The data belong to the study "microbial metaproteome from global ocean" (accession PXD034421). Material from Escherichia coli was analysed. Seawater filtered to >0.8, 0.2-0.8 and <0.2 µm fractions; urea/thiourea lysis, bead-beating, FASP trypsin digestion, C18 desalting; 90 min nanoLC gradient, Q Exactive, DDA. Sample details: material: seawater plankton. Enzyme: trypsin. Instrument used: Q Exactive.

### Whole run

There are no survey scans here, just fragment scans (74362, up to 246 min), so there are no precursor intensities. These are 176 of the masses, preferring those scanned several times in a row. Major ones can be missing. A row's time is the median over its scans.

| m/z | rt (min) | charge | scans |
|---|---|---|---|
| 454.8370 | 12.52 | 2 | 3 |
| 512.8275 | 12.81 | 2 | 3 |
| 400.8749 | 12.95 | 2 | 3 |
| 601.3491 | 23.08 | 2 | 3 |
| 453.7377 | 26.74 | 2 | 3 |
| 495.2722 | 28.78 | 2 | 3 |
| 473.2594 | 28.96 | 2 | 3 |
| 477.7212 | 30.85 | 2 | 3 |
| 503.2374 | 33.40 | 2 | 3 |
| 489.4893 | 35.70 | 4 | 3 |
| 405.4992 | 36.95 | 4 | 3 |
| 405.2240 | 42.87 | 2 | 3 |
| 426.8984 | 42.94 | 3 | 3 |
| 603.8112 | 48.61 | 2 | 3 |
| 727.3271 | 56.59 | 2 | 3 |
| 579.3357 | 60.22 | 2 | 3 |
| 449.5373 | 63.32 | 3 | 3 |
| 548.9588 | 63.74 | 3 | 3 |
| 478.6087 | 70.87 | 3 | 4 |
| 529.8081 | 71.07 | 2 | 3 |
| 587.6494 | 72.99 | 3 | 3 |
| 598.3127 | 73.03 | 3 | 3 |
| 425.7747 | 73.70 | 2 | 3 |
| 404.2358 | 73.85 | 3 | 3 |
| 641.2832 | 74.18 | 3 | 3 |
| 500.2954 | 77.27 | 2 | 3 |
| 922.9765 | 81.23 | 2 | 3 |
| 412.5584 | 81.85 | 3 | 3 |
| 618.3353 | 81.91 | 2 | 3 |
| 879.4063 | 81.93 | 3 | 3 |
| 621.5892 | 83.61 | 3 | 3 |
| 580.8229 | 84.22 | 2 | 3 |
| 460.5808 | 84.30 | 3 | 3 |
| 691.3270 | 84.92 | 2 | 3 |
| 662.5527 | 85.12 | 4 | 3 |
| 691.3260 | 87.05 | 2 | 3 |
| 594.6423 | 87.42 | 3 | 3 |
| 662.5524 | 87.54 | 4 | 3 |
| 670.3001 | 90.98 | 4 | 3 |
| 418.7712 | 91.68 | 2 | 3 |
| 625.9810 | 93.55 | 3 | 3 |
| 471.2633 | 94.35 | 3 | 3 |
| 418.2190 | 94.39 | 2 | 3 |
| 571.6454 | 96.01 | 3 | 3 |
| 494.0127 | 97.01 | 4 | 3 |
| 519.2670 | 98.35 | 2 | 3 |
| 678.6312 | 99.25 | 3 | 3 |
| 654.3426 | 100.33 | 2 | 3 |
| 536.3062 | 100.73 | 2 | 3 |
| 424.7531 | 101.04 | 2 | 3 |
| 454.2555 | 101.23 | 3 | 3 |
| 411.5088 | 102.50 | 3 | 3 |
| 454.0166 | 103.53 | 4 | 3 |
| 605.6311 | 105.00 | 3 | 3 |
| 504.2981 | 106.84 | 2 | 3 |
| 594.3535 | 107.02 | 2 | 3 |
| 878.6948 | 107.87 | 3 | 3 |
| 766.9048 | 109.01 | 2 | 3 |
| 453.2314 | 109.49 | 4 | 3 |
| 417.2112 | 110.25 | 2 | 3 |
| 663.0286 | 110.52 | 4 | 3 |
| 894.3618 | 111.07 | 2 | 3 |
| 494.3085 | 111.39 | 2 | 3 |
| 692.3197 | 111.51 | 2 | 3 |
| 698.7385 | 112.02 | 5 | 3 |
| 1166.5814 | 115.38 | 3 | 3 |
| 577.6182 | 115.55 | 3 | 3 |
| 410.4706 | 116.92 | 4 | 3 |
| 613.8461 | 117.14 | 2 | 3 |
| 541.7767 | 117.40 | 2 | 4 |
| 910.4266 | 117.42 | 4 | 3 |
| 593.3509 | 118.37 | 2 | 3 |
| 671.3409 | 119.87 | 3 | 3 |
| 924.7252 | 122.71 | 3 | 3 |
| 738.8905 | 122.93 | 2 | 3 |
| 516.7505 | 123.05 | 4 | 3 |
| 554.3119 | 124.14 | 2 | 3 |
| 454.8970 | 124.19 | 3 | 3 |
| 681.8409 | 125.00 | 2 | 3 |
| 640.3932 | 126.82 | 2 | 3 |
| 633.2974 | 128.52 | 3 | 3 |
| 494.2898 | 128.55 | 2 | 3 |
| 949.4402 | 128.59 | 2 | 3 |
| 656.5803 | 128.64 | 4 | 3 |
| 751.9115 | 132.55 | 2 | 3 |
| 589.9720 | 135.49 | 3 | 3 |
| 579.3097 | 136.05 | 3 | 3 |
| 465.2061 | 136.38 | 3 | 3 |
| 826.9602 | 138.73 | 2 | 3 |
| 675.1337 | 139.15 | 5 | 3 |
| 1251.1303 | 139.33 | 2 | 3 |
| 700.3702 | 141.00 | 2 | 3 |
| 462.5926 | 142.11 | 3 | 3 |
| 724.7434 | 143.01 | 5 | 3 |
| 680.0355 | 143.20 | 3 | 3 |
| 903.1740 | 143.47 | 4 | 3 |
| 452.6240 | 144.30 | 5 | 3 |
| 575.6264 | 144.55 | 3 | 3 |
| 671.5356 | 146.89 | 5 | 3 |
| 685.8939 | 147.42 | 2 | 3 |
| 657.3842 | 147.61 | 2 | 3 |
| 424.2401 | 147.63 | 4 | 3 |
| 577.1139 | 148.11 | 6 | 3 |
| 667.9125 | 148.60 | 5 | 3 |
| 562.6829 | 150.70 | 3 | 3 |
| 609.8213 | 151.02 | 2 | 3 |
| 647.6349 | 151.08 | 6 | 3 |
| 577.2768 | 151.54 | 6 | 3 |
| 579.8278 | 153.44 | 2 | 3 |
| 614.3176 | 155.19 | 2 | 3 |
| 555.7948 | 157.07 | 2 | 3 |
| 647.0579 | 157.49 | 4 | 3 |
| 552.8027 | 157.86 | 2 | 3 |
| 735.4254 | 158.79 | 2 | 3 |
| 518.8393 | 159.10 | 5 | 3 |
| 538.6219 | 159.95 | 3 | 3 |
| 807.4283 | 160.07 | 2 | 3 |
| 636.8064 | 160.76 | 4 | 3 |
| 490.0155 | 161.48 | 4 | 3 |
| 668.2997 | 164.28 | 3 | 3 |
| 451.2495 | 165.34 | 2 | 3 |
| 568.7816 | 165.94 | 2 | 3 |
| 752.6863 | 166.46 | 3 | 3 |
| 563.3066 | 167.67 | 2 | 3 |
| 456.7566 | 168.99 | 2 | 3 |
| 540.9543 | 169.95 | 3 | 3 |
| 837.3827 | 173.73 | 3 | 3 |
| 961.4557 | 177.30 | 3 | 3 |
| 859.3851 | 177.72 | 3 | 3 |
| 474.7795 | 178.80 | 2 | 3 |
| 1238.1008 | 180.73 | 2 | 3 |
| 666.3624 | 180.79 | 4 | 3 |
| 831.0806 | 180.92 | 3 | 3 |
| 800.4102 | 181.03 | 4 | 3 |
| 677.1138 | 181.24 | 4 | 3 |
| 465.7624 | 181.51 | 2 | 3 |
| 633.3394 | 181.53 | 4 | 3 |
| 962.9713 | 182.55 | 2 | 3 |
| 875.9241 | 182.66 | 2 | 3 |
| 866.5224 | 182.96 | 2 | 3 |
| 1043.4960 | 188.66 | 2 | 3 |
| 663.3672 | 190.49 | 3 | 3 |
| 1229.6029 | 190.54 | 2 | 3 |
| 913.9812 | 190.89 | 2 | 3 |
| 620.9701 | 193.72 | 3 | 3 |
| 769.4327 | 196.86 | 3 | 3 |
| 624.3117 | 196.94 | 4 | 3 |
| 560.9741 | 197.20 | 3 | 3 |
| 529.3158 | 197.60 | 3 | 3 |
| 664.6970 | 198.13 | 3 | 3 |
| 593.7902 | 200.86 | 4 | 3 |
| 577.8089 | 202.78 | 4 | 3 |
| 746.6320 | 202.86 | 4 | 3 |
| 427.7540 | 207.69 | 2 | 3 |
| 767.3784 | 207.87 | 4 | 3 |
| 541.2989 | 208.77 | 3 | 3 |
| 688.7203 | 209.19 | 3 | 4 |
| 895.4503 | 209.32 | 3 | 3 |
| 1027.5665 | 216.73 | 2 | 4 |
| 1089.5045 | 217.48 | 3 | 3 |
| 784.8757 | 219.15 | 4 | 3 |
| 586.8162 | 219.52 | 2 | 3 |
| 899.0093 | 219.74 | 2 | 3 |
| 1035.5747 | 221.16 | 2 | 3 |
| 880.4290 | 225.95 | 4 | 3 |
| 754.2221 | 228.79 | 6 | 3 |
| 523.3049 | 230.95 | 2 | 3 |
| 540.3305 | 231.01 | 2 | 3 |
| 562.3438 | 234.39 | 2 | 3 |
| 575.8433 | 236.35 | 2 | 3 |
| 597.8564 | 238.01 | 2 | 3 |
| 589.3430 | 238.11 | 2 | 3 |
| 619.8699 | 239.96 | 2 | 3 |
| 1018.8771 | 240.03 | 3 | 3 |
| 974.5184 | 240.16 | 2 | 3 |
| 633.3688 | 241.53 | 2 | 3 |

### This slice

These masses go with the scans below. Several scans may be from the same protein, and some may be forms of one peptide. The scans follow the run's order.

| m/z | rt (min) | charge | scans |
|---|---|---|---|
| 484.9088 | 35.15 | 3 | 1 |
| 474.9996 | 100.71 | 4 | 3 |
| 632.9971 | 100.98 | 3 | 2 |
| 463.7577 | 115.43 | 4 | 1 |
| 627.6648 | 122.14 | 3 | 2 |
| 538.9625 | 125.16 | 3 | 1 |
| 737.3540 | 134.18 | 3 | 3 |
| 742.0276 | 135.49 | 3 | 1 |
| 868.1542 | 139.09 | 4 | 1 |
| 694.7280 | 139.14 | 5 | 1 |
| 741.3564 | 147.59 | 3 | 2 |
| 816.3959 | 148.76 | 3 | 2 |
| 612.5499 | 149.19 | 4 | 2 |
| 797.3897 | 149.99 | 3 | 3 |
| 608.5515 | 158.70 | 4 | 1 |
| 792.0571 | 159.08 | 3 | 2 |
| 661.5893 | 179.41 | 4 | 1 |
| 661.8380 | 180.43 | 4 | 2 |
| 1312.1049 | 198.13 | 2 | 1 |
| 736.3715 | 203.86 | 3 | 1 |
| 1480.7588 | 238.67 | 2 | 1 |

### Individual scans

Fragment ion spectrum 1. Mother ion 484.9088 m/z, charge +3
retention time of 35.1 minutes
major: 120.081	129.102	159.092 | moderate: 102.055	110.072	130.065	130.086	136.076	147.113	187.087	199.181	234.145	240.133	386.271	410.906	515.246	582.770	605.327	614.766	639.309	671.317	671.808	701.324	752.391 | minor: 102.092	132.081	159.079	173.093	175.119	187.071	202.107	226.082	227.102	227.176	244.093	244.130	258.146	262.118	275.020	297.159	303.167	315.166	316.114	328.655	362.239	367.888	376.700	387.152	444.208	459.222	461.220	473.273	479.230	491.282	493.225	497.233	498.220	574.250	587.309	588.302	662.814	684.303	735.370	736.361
Putative peptide: KDAEAWFNEKSK [high, 99%]
Marked peaks: immonium F (120.081), immonium W (159.092), y1-18 (129.102), y5 (605.327), y1 (147.113), y6 (752.391), b5 (515.246), y1-17 (130.086), internal EK-18 (240.133), b6 (701.324), immonium E (102.055), y2 (234.145), y5-17 (588.302), y3 (362.239), y6^2 (376.700), y4 (491.282), y7-17^2 (461.220), internal EK (258.146), internal DA (187.071), internal DAEA (387.152), parent-17^3 (479.230), b3 (315.166), internal DAE (316.114), b2 (244.130), y6-17 (735.370), internal FN (262.118), internal NE (244.093), b5-18 (497.233), internal NEKS (459.222), b2-17 (227.102), b5-17 (498.220), y11^2 (662.814), y5-18 (587.309), b6-17 (684.303), y4-18 (473.273), b4 (444.208), y5^2 (303.167), internal NE-18 (226.082), b3-18 (297.159)

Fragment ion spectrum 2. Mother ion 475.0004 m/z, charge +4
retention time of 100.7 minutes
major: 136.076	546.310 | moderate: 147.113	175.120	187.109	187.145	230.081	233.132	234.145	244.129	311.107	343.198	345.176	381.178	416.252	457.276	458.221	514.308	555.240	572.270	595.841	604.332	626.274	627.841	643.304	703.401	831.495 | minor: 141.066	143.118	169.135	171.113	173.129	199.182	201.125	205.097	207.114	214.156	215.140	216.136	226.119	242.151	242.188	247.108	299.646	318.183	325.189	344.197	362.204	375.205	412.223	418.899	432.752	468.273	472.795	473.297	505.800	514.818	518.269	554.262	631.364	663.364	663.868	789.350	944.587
Putative peptide: KDVDNAYM(+15.99)IKVELQSK [high, 99%]
Marked peaks: immonium Y (136.076), y9^2 (546.310), b3 (343.198), y2 (234.145), y6 (703.401), y10^2 (627.841), b4 (458.221), b5-17 (555.240), y4-18 (457.276), b5 (572.270), b2 (244.129), y7 (831.495), y5 (604.332), y10-64^2 (595.841), b6 (643.304), y1 (147.113), y7^2 (416.252), b6-17 (626.274), y3-17 (345.176), y9-64^2 (514.308), internal YM(+15.99) (311.107), b2-18 (226.119), b3-18 (325.189), internal IK (242.188), y3-18 (344.197), y11-64^2 (631.364), y8 (944.587), y8^2 M+1 (473.297), y8^2 (472.795), y3 (362.204), a2 (216.136), internal LQ (242.151), internal LQ-28 (214.156), y11^2 (663.364), b7-17 (789.350), b5-18 (554.262), y10^3 (418.899)

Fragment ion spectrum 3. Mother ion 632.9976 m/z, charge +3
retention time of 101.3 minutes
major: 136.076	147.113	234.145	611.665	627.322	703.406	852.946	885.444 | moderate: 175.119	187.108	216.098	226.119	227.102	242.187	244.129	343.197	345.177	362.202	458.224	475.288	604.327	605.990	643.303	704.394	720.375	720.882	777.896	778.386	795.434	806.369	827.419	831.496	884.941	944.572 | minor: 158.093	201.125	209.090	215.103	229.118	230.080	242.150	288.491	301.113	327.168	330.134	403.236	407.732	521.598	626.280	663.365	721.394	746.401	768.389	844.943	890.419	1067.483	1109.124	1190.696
The same neutral mass as scan 2, at another charge. The peaks in common include scan 2's y1, y2, y3, y5, y6, y7, y8 and y11^2.
Putative peptide: KDVDNAYM(+15.99)IKVELQSK [high, 99%]
Marked peaks: y2 (234.145), immonium Y (136.076), parent-64^3 (611.665), y6 (703.406), parent-17^3 (627.322), y1 (147.113), y15-64^2 (852.946), y15^2 M+1 (885.444), y7 (831.496), b6 (643.303), b2-18 (226.119), b4 (458.224), y13^2 (777.896), y8 (944.572), y4 (475.288), y5 (604.327), b2 (244.129), y15^2 (884.941), internal DV-28 (187.108), b7 (806.369), y12^2 M+1 (720.882), y14-64^2 (795.434), b3 (343.197), y14^2 (827.419), y3 (362.202), b2-17 (227.102), y3-17 (345.177), internal IK (242.187), y12^2 (720.375), internal QS (216.098), internal VE (229.118), y11^2 (663.365), b6-17 (626.280), b13^2 (768.389), internal LQ (242.150), y7-17^2 (407.732), internal VE-28 (201.125), internal DV (215.103), internal DNA (301.113)

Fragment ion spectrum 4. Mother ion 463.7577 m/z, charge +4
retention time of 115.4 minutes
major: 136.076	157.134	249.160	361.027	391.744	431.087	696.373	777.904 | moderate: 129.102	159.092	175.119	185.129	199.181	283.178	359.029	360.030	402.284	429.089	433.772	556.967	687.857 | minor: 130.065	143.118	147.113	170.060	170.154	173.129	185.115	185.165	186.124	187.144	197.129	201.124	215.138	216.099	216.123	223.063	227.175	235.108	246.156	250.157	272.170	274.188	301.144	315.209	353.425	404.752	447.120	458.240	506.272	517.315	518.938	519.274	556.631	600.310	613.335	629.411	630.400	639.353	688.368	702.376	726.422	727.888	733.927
Putative peptide: AILYNYREAENLKVR [high, 99%]
Marked peaks: a2 (157.134), immonium Y (136.076), y11^2 (696.373), y12^2 (777.904), y1 (175.119), b2 (185.129), y3 (402.284), y13^3 M+1 (556.967), y11-17^2 (687.857), y12^3 M+1 (519.274), y12^3 (518.938), y10^2 (639.353), y13^3 (556.631), y5^2 (315.209), y2 (274.188), y5 (629.411)

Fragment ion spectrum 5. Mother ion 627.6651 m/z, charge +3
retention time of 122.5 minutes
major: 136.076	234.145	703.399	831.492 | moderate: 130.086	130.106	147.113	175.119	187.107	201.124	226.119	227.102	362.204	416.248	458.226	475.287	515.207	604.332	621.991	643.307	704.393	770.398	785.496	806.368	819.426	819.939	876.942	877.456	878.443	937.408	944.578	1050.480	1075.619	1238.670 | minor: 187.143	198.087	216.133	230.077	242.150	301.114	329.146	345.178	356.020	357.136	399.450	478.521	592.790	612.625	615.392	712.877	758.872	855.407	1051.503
Relative to scan 3, the neutral mass is about 16.00 Da lighter. Recurring here: scan 3's y1, y2, y3, y4, y5, y6, y7 and y8. Moved by the same mass, divided by the ion's charge: that scan's y14^2 to 819.426, y15^2 to 876.942.
Putative peptide: KDVDNAYMIKVELQSK [high, 99%]
Marked peaks: immonium Y (136.076), y6 (703.399), y2 (234.145), y7 (831.492), b8 (937.408), b7 (806.368), y5 (604.332), b6 (643.307), y7^2 (416.248), y15^2 (876.942), y8 (944.578), y1 (147.113), y4 (475.287), y14^2 (819.426), b2-18 (226.119), parent-17^3 (621.991), y1-17 (130.086), b2-17 (227.102), b4 (458.226), y9 (1075.619), y3 (362.204), y10 (1238.670), y3-17 (345.178), internal LQ (242.150), internal DNA (301.114), internal VDN (329.146), a2 (216.133), internal DN (230.077)

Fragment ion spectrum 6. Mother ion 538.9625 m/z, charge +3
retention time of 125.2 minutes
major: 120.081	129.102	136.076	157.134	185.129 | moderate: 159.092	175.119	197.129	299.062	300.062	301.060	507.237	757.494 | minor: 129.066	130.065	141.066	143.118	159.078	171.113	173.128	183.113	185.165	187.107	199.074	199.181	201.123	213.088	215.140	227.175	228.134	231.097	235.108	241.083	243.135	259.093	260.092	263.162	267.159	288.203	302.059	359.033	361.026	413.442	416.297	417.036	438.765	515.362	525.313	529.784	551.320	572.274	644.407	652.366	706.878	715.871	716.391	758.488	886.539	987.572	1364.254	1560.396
Putative peptide: ALEEANTELEVKIR [high, 99%]
Marked peaks: a2 (157.134), b2 (185.129), y1 (175.119), y6 (757.494), y7 (886.539), y12-18^2 (706.878), y8 (987.572), y2 (288.203), y9^2 (551.320), y12^2 (715.871), y5 (644.407), y4 (515.362), y3 (416.297)

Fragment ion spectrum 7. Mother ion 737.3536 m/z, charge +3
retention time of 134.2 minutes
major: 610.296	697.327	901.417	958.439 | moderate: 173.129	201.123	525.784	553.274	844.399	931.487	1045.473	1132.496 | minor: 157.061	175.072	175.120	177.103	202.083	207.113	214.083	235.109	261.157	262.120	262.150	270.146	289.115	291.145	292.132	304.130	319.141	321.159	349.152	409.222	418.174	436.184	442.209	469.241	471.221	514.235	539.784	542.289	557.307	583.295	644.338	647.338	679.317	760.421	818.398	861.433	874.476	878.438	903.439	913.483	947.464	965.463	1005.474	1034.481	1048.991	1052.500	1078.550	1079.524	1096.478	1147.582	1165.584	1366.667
Putative peptide: ISSSKGSLGGGFSSGGFSGGSFSR [high, 99%]
Marked peaks: y7 (697.327), y10 (958.439), y6 (610.296), y9 (901.417), y11 (1045.473), y12 (1132.496), y8 (844.399), b11 (931.487), b2 (201.123), a2 (173.129), y5 (553.274), y23^2 (1048.991), y1 (175.120), internal SS-18 (157.061), y3 (409.222), b12 (1078.550), b3-18 (270.146), b8 (760.421), internal FS (235.109), y22^2 (1005.474), y2 (262.150), b7 (647.338), b13^2 (583.295), b11-18 (913.483), internal FS-28 (207.113), internal SGG (202.083), y7-18 (679.317), b12^2 (539.784), b13 (1165.584), b13-18 (1147.582), internal GFS (292.132), b16 (1366.667), internal SSGG (289.115), internal GGF (262.120), internal GGFS (349.152), b10 (874.476), internal SS (175.072), b6-18 (542.289), y9-18^2 (442.209), internal GGGF (319.141), y11-18^2 (514.235)

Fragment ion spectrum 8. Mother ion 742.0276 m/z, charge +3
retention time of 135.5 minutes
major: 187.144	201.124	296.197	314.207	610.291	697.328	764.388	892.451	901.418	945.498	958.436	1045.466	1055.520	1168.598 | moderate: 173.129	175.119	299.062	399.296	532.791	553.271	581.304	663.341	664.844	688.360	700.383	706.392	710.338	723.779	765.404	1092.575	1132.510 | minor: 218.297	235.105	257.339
Putative peptide: ISSSK(+14.02)GSLGGGFSSGGFSGGSFSR [very low, 35%]
Marked peaks: y7 (697.328), b11 (945.498), b17^2 (764.388), y9 (901.418), y10 (958.436), y11 (1045.466), b2 (201.124), y6 (610.291), a2 (173.129), y1 (175.119), y12 (1132.510), b12 (1092.575), b13-18^2 (581.304), y5 (553.271)

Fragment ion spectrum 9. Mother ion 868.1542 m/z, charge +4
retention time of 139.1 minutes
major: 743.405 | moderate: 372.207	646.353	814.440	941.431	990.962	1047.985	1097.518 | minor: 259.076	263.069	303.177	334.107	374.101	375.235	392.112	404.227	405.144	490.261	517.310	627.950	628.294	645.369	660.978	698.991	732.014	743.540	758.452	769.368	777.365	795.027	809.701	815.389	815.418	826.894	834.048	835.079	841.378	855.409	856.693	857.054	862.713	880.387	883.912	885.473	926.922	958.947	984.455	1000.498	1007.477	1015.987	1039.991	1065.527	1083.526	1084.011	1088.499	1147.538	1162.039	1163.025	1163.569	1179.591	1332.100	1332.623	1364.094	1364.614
Putative peptide: KNHEEEM(+15.99)NALRGQVGGDVNVEM(+15.99)DAAPGVDLSR [high, 98%]
Marked peaks: y7 (743.405), y7^2 (372.207), b19^2 (1047.985), y8 (814.440), b17^2 (941.431), b20^2 (1097.518), y6 (646.353), b18^2 (990.962), y4 (490.261), y10 (1000.498), y9 (885.473), internal EM(+15.99)D-18 (374.101), b21^2 (1162.039), y3 (375.235), b14^2 (826.894), b20^3 (732.014), y11 (1147.538), internal EM(+15.99)D (392.112), internal M(+15.99)D (263.069), internal M(+15.99)DA (334.107), b17^3 (627.950), b18^3 (660.978), b19^3 (698.991), b20-18^2 (1088.499), y19^2 (958.947), b13^2 (777.365), b25^2 (1364.094), b16^2 (883.912), internal M(+15.99)DAA (405.144), b15^2 (855.409)

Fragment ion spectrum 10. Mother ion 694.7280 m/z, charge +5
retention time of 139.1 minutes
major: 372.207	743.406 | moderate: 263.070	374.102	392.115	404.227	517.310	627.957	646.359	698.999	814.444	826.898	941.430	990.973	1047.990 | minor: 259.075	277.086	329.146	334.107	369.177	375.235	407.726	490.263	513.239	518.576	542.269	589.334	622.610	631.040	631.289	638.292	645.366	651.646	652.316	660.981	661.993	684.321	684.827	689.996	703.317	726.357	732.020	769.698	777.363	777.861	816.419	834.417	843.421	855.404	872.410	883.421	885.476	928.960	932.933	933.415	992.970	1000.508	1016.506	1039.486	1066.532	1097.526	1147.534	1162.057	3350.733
The same neutral mass as scan 9, in a different charge state and at about the same time. The peaks in common include scan 9's y4, y6, y7, y7^2, y8, y9, y10 and y11.
Putative peptide: KNHEEEM(+15.99)NALRGQVGGDVNVEM(+15.99)DAAPGVDLSR [high, 99%]
Marked peaks: y7 (743.406), y7^2 (372.207), b19^2 (1047.990), b17^2 (941.430), b17^3 (627.957), y8 (814.444), b19^3 (698.999), internal EM(+15.99)D-18 (374.102), b18^2 (990.973), internal M(+15.99)D (263.070), y6 (646.359), b14^2 (826.898), internal EM(+15.99)D (392.115), y3 (375.235), b20^3 (732.020), y17-17^2 (872.410), y9 (885.476), b13^2 M+1 (777.861), internal EM(+15.99)-18 (259.075), y10 (1000.508), b20^2 (1097.526), internal M(+15.99)DA (334.107), b18^3 (660.981), y4 (490.263), b11^2 (684.827), b19-17^2 (1039.486), b13^2 (777.363), y5 (589.334), internal EM(+15.99) (277.086), y11 (1147.534), b15^2 (855.404), b17-17^2 (932.933), internal DVN (329.146), y8^2 (407.726), b21^2 (1162.057), b13^3 (518.576), b5 (638.292), internal PGVD (369.177)

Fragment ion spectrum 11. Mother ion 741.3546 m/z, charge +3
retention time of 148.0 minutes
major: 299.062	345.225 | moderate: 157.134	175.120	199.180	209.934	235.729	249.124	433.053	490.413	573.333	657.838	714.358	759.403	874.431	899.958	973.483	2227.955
Putative peptide: FEM(+15.99)EQNLRQGVDADIN(+0.98)GLR [fairly high, 90%]
Marked peaks: y3 (345.225), a2 (249.124), y16^2 (899.958), y7 (759.403), y5 (573.333), y12^2 (657.838), y8 (874.431), y1 (175.120), y9 (973.483)

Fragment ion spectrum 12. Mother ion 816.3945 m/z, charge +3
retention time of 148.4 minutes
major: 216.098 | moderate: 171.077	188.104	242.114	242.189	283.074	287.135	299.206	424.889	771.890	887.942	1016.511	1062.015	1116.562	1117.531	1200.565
Putative peptide: no confident match

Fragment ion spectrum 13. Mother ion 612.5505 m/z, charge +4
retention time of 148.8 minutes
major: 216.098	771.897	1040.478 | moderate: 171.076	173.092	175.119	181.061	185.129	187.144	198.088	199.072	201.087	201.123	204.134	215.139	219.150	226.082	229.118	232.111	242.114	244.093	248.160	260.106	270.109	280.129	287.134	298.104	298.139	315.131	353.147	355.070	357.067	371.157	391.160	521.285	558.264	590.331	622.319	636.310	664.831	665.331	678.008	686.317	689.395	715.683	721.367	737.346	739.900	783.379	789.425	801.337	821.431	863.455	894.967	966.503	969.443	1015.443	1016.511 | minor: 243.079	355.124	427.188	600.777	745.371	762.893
Putative peptide: TNAENEFVTIKK(+57.02)DVDGAYM(+15.99)TK [medium, 75%]; else TNAENEFVTIK(+57.02)KDVDGAYM(+15.99)TK [very low, 15%]
Localization is not certain.
Marked peaks for the leading candidate: b2 (216.098), y13^2 (771.897), internal DGA (244.093), y14^2 (821.431), y6 (686.317), y11^2 M+1 (665.331), internal NEF (391.160), y15^2 (894.967), y7 (801.337), b2-17 (199.072), y13-64^2 (739.900), y12^2 (721.367), y17^2 (1016.511), y11^2 (664.831), b3-17 (270.109), y9 (1015.443), b3 (287.134), b2-18 (198.088), y6-64 (622.319), y7-64 (737.346), internal NAE (315.131), y4 (558.264), y17^3 (678.008), y2 (248.160), y10^2 (600.777), y13-18^2 (762.893)

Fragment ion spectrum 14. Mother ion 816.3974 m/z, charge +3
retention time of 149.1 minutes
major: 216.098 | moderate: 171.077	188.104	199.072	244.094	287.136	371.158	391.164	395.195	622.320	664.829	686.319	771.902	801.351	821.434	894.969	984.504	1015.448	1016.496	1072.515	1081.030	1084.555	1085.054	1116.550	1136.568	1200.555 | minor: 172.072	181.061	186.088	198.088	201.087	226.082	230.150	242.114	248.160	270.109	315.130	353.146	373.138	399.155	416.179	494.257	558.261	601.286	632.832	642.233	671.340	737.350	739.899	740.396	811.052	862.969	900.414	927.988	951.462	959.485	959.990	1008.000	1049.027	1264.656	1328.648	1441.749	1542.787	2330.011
Putative peptide: TNAENEFVTIKK(+57.02)DVDGAYM(+15.99)TK [fairly high, 85%]
Marked peaks: b2 (216.098), b3 (287.136), y6 (686.319), y19^2 (1116.550), y13^2 (771.902), y17^2 (1016.496), y15^2 (894.969), internal EN (244.094), y19-64^2 M+1 (1085.054), internal NEF (391.164), y9 (1015.448), y14^2 (821.434), y3 (395.195), y7 (801.351), y10 (1200.555), a2 (188.104), y6-64 (622.320), y17-64^2 (984.504), b2-17 (199.072), y18-17^2 (1072.515), y10-64 (1136.568), y18^2 (1081.030), y19-64^2 (1084.555), y11^2 (664.829), y8 (900.414), y2 (248.160), b3-17 (270.109), y15-64^2 (862.969), b4 (416.179), y11 (1328.648), y16^2 M+1 (959.990), b4-17 (399.155), y13 (1542.787), internal NAE (315.130), internal AE (201.087), b2-18 (198.088), internal NA (186.088), y7-64 (737.350), y13-64^2 M+1 (740.396), b6-17 (642.233), y18-64^2 (1049.027), y12 (1441.749), y11-64^2 (632.832), y4 (558.261), y13-64^2 (739.899), internal EN-18 (226.082), y2-18 (230.150), y11-64 (1264.656), y16^2 (959.485), y17-17^2 (1008.000), internal ENE (373.138)

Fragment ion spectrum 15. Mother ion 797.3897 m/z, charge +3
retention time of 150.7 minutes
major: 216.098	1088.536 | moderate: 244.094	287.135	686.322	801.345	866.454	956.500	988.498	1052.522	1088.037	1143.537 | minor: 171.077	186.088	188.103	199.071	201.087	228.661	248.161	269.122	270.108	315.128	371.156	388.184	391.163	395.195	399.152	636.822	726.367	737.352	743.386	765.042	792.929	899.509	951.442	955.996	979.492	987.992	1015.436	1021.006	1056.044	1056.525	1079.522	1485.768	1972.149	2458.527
Against scan 14, the neutral mass is about 57.02 Da lighter. The peaks in common include scan 14's b2, b3, y2, y3, y6, y7 and y9. Shifted by that mass, divided by the ion's charge: scan 14's y10 to 1143.537, y13 to 1485.768, y13^2 to 743.386, y15^2 to 866.454, y17^2 to 987.992.
Putative peptide: TNAENEFVTIKKDVDGAYM(+15.99)TK [high, 99%]
Marked peaks: b2 (216.098), y19^2 M+1 (1088.536), b3 (287.135), y6 (686.322), y15^2 (866.454), y18^2 (1052.522), y19^2 (1088.037), y17-64^2 M+1 (956.500), y10 (1143.537), internal EN (244.094), y7 (801.345), b3-17 (270.108), internal NEF (391.163), y13^2 (743.386), internal NA (186.088), internal NAE (315.128), b4-17 (399.152), y9 (1015.436), y19-64^2 (1056.044), y13 (1485.768), y19-17^2 (1079.522), y17-17^2 (979.492), y3 (395.195), y17^2 (987.992), y17-64^2 (955.996), y9-64 (951.442), a2 (188.103), y2 (248.161), b3-18 (269.122), y7-64 (737.352), b2-17 (199.071), internal AE (201.087)

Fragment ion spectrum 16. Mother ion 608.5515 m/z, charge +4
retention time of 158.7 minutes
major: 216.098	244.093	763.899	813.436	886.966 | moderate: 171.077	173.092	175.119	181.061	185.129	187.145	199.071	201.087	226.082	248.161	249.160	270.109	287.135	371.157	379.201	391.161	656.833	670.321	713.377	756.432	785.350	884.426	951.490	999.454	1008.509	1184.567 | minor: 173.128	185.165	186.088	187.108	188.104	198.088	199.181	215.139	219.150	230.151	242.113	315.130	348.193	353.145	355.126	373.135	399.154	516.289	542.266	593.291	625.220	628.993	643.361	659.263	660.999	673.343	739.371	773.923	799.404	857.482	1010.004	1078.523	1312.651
Against scan 14, this peptide measures about 15.99 Da lighter. Recurring here: that scan's b2, b3 and y2. Moved by the same mass: that scan's y3 to 379.201, y4 to 542.266, y6 to 670.321, y7 to 785.350, y8 to 884.426.
Putative peptide: TNAENEFVTIKK(+57.02)DVDGAYMTK [fairly high, 85%]
Marked peaks: b2 (216.098), y13^2 (763.899), internal EN (244.093), y15^2 (886.966), y14^2 (813.436), y6 (670.321), y2 (248.161), internal AE-28 (173.092), y7 (785.350), y11^2 (656.833), b2-17 (199.071), internal EN-18 (226.082), y10 (1184.567), internal AE (201.087), y3 (379.201), b3 (287.135), y9 (999.454), internal NEF (391.161), y17^2 (1008.509), y12^2 (713.377), b3-17 (270.109), y8 (884.426), internal TI-28 (187.145), y16^2 (951.490), internal NA (186.088), internal NAE (315.130), b2-18 (198.088), a2 (188.104), internal ENE-18 (355.126), y11 (1312.651), b6 (659.263), internal TI (215.139), b4-17 (399.154), y4 (542.266), internal FVT (348.193), y2-18 (230.151), y19^3 (739.371), internal ENE (373.135)

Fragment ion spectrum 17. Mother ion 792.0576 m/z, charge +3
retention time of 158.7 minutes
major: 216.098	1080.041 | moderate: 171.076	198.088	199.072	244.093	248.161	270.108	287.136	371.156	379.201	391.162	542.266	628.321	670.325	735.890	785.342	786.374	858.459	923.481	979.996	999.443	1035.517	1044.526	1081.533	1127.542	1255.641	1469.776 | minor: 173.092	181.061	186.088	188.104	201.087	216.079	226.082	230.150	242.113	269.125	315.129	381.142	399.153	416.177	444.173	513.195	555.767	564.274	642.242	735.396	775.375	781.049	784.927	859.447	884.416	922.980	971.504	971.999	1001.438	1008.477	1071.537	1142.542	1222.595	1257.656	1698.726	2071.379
Against scan 16, this peptide measures about 57.03 Da lighter. Shared peaks include that scan's b3, y2, y3, y4, y6, y7, y8 and y9. Shifted by that mass, divided by the ion's charge: that scan's y10 to 1127.542, y11 to 1255.641, y11^2 to 628.321, y13^2 to 735.396, y14^2 to 784.927.
Putative peptide: TNAENEFVTIKKDVDGAYMTK [high, 99%]
Marked peaks: b2 (216.098), y19^2 (1080.041), y17^2 (979.996), y6 (670.325), b3 (287.136), y2 (248.161), y18^2 (1044.526), y15^2 (858.459), y10 (1127.542), y11 (1255.641), internal EN (244.093), y3 (379.201), y9 (999.443), y11^2 (628.321), y13 (1469.776), internal NEF (391.162), y18-18^2 (1035.517), b3-17 (270.108), y7 (785.342), parent-17^3 (786.374), y4 (542.266), b2-17 (199.072), b2-18 (198.088), y13^2 (735.396), b3-18 (269.125), a2 (188.104), b4-17 (399.153), y14^2 (784.927), y16^2 (922.980), y8 (884.416), internal AE (201.087), internal AENE (444.173), internal NAE (315.129), internal EN-18 (226.082), internal NA (186.088), y19-17^2 (1071.537), b5-17 (513.195), internal AE-28 (173.092), b4 (416.177), b6-17 (642.242), y10^2 (564.274), y2-18 (230.150), y10-17^2 (555.767)

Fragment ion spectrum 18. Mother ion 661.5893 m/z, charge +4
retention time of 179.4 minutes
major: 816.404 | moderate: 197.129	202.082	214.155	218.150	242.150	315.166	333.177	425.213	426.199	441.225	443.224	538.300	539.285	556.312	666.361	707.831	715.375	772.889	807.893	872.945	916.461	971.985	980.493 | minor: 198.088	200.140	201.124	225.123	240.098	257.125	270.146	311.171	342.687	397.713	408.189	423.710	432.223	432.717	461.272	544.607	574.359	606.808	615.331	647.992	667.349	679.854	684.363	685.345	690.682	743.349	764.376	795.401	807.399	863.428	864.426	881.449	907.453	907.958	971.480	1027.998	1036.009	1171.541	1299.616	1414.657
Putative peptide: QISNLQQSISDAEQRGENALKDAK [high, 99%]
Marked peaks: y15^2 (816.404), y17^2 (916.461), y2 (218.150), y16^2 (872.945), y13^2 (715.375), a2 (214.155), b5-17 (539.285), internal SN (202.082), b4 (443.224), y14^2 (772.889), y3 (333.177), b4-17 (426.199), y18-17^2 (971.985), y15-17^2 (807.893), b5 (556.312), b2 (242.150), b4-18 (425.213), y18^2 (980.493), b5-18 (538.300), y3-18 (315.166), b6-18 (666.361), y11^2 (615.331), b6-17 (667.349), y16-17^2 (864.426), y15-18^2 (807.399), b8-18 (881.449), y4 (461.272), y12^2 (679.854), b2-17 (225.123), y2-18 (200.140), y19-17^2 (1036.009), b6 (684.363), internal QQ (257.125), y17-17^2 (907.958), b3-18 (311.171), y14-17^2 (764.376), y17-18^2 (907.453), y2-17 (201.124), y15^3 (544.607), b7-17 (795.401), y18-18^2 (971.480), y5 (574.359)

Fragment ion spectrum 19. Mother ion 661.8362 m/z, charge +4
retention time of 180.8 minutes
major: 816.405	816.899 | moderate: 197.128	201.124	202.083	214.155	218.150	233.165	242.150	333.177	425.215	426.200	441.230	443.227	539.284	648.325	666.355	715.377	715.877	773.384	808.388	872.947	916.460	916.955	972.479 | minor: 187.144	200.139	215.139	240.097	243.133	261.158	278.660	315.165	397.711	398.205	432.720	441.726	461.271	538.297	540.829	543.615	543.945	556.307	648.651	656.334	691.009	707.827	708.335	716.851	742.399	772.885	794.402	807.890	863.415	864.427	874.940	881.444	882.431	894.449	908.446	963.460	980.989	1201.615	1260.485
Putative peptide: QISNLQQ(+0.98)SISDAEQRGENALKDAK [very low, 20%]; else QISNLQQSISDAEQRGENALKDAK via the M+1 peak [very low, 10%]
Marked peaks for the leading candidate: y15^2 (816.405), y2 (218.150), y17^2 M+1 (916.955), a2 (214.155), b5-17 (539.284), internal SN (202.083), b4 (443.227), b2 (242.150), y17^2 (916.460), b6-18 (666.355), y18-17^2 (972.479), b4-17 (426.200), y16^2 (872.947), b4-18 (425.215), y13^2 (715.377), y3 (333.177), y2-17 (201.124), y15-17^2 M+1 (808.388), b5-18 (538.297), y15-17^2 (807.890), b5 (556.307), y16-17^2 (864.427), y3-18 (315.165), y18^2 (980.989), b8-18 (882.431), y14^2 (772.885), y4 (461.271), y2-18 (200.139), y7-17 (742.399)

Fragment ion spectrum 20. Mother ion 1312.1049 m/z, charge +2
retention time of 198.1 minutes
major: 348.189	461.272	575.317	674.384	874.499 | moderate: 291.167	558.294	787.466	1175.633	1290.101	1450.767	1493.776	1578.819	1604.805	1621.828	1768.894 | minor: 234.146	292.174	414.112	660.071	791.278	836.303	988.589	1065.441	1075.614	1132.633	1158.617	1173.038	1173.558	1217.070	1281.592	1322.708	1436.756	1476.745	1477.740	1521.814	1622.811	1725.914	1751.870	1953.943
Putative peptide: FSSC(+57.02)GGGGGSFGAGGGFGSRSLVN(+0.98)LGGSK via the M+1 peak [fairly high, 90%]
Marked peaks: y4 (348.189), y5 (461.272), y16 (1493.776), y12 (1175.633), y3 (291.167), y18 (1621.828), y18-17 (1604.805), y6-18 (558.294), y19 (1768.894), y13 (1322.708), y16-17 M+1 (1477.740), y16-17 (1476.745), y2 (234.146), y19-17 (1751.870), y12-17 (1158.617), y15 (1436.756), b10-18 (836.303)

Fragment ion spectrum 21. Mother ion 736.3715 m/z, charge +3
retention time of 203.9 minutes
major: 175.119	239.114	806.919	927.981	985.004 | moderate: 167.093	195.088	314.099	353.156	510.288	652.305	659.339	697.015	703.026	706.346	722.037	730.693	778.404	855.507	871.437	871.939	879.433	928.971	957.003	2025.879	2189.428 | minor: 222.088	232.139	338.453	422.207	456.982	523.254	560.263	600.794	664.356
Putative peptide: THNLE(+57.02)PYFESFINNLRR [very low, 35%]
Marked peaks: b2 (239.114), y15^2 (985.004), y1 (175.119), y14^2 (927.981), y13^2 M+1 (871.939), parent-17^3 (730.693), y12^2 (778.404), b5 (652.305), y13^2 (871.437), b3 (353.156), y8^2 (510.288)

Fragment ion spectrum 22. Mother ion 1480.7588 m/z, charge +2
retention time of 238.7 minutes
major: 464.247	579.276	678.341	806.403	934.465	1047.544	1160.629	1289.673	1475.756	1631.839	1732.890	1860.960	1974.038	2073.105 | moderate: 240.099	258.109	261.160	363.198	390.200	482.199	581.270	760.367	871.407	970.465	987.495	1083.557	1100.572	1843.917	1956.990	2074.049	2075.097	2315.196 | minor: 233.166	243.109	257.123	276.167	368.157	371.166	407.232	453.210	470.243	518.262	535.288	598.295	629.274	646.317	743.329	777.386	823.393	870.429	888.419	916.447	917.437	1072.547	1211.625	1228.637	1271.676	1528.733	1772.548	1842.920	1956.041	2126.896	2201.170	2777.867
Putative peptide: FLEQQNQVLQTK(+27.99)WELLQQVDTSTR [fairly high, 90%]
Marked peaks: y16 (1974.038), y12 (1475.756), y8 (934.465), y5 (579.276), y14 (1732.890), y9 (1047.544), y4 (464.247), y15 (1860.960), y7 (806.403), y10 (1160.629), y6 (678.341), y11 (1289.673), y13 (1631.839), y17 (2073.105), y15-17 (1843.917), b8 (987.495), y3 (363.198), b7-17 (871.407), b9-17 (1083.557), b8-17 (970.465), y19 (2315.196), y16-17 (1956.990), b6 (760.367), internal EQ (258.109), b2 (261.160), b3 (390.200), internal EQ-18 (240.099), b9 (1100.572), y8-18 (916.447), y8-17 (917.437), b10-17 (1211.625), y18 (2201.170), b7 (888.419), y15-18 (1842.920), b6-17 (743.329), b5 (646.317), a2 (233.166), y11-18 (1271.676), b4 (518.262), internal QQ (257.123), y16-18 (1956.041), internal QN (243.109), y2 (276.167), internal QQN (371.166), b10 (1228.637)

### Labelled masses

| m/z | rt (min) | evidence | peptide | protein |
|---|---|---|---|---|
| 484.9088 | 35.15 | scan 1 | KDAEAWFNEKSK | - |
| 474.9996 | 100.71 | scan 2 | KDVDNAYM(+15.99)IKVELQSK | - |
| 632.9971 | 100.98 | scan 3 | KDVDNAYM(+15.99)IKVELQSK | - |
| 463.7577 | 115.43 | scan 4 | AILYNYREAENLKVR | C3 of Bos taurus, a contaminant |
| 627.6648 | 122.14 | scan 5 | KDVDNAYMIKVELQSK | - |
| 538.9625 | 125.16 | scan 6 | ALEEANTELEVKIR | - |
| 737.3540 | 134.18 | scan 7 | ISSSKGSLGGGFSSGGFSGGSFSR | - |
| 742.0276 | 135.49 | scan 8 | ISSSK(+14.02)GSLGGGFSSGGFSGGSFSR (only a guess) | - |
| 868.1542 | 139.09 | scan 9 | KNHEEEM(+15.99)NALRGQVGGDVNVEM(+15.99)DAAPGVDLSR | - |
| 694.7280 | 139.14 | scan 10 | KNHEEEM(+15.99)NALRGQVGGDVNVEM(+15.99)DAAPGVDLSR | - |
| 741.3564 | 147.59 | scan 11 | FEM(+15.99)EQNLRQGVDADIN(+0.98)GLR | - |
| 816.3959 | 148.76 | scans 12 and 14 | TNAENEFVTIKK(+57.02)DVDGAYM(+15.99)TK | - |
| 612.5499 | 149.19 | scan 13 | TNAENEFVTIKK(+57.02)DVDGAYM(+15.99)TK (site uncertain) | - |
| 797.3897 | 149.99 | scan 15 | TNAENEFVTIKKDVDGAYM(+15.99)TK | - |
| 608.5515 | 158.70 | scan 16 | TNAENEFVTIKK(+57.02)DVDGAYMTK | - |
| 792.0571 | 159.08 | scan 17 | TNAENEFVTIKKDVDGAYMTK | - |
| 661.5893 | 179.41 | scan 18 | QISNLQQSISDAEQRGENALKDAK | - |
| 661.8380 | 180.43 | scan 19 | QISNLQQ(+0.98)SISDAEQRGENALKDAK (only a guess) | - |
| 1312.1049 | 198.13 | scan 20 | FSSC(+57.02)GGGGGSFGAGGGFGSRSLVN(+0.98)LGGSK via the M+1 peak | - |
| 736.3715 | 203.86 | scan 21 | THNLE(+57.02)PYFESFINNLRR (only a guess) | - |
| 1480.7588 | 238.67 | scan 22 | FLEQQNQVLQTK(+27.99)WELLQQVDTSTR | - |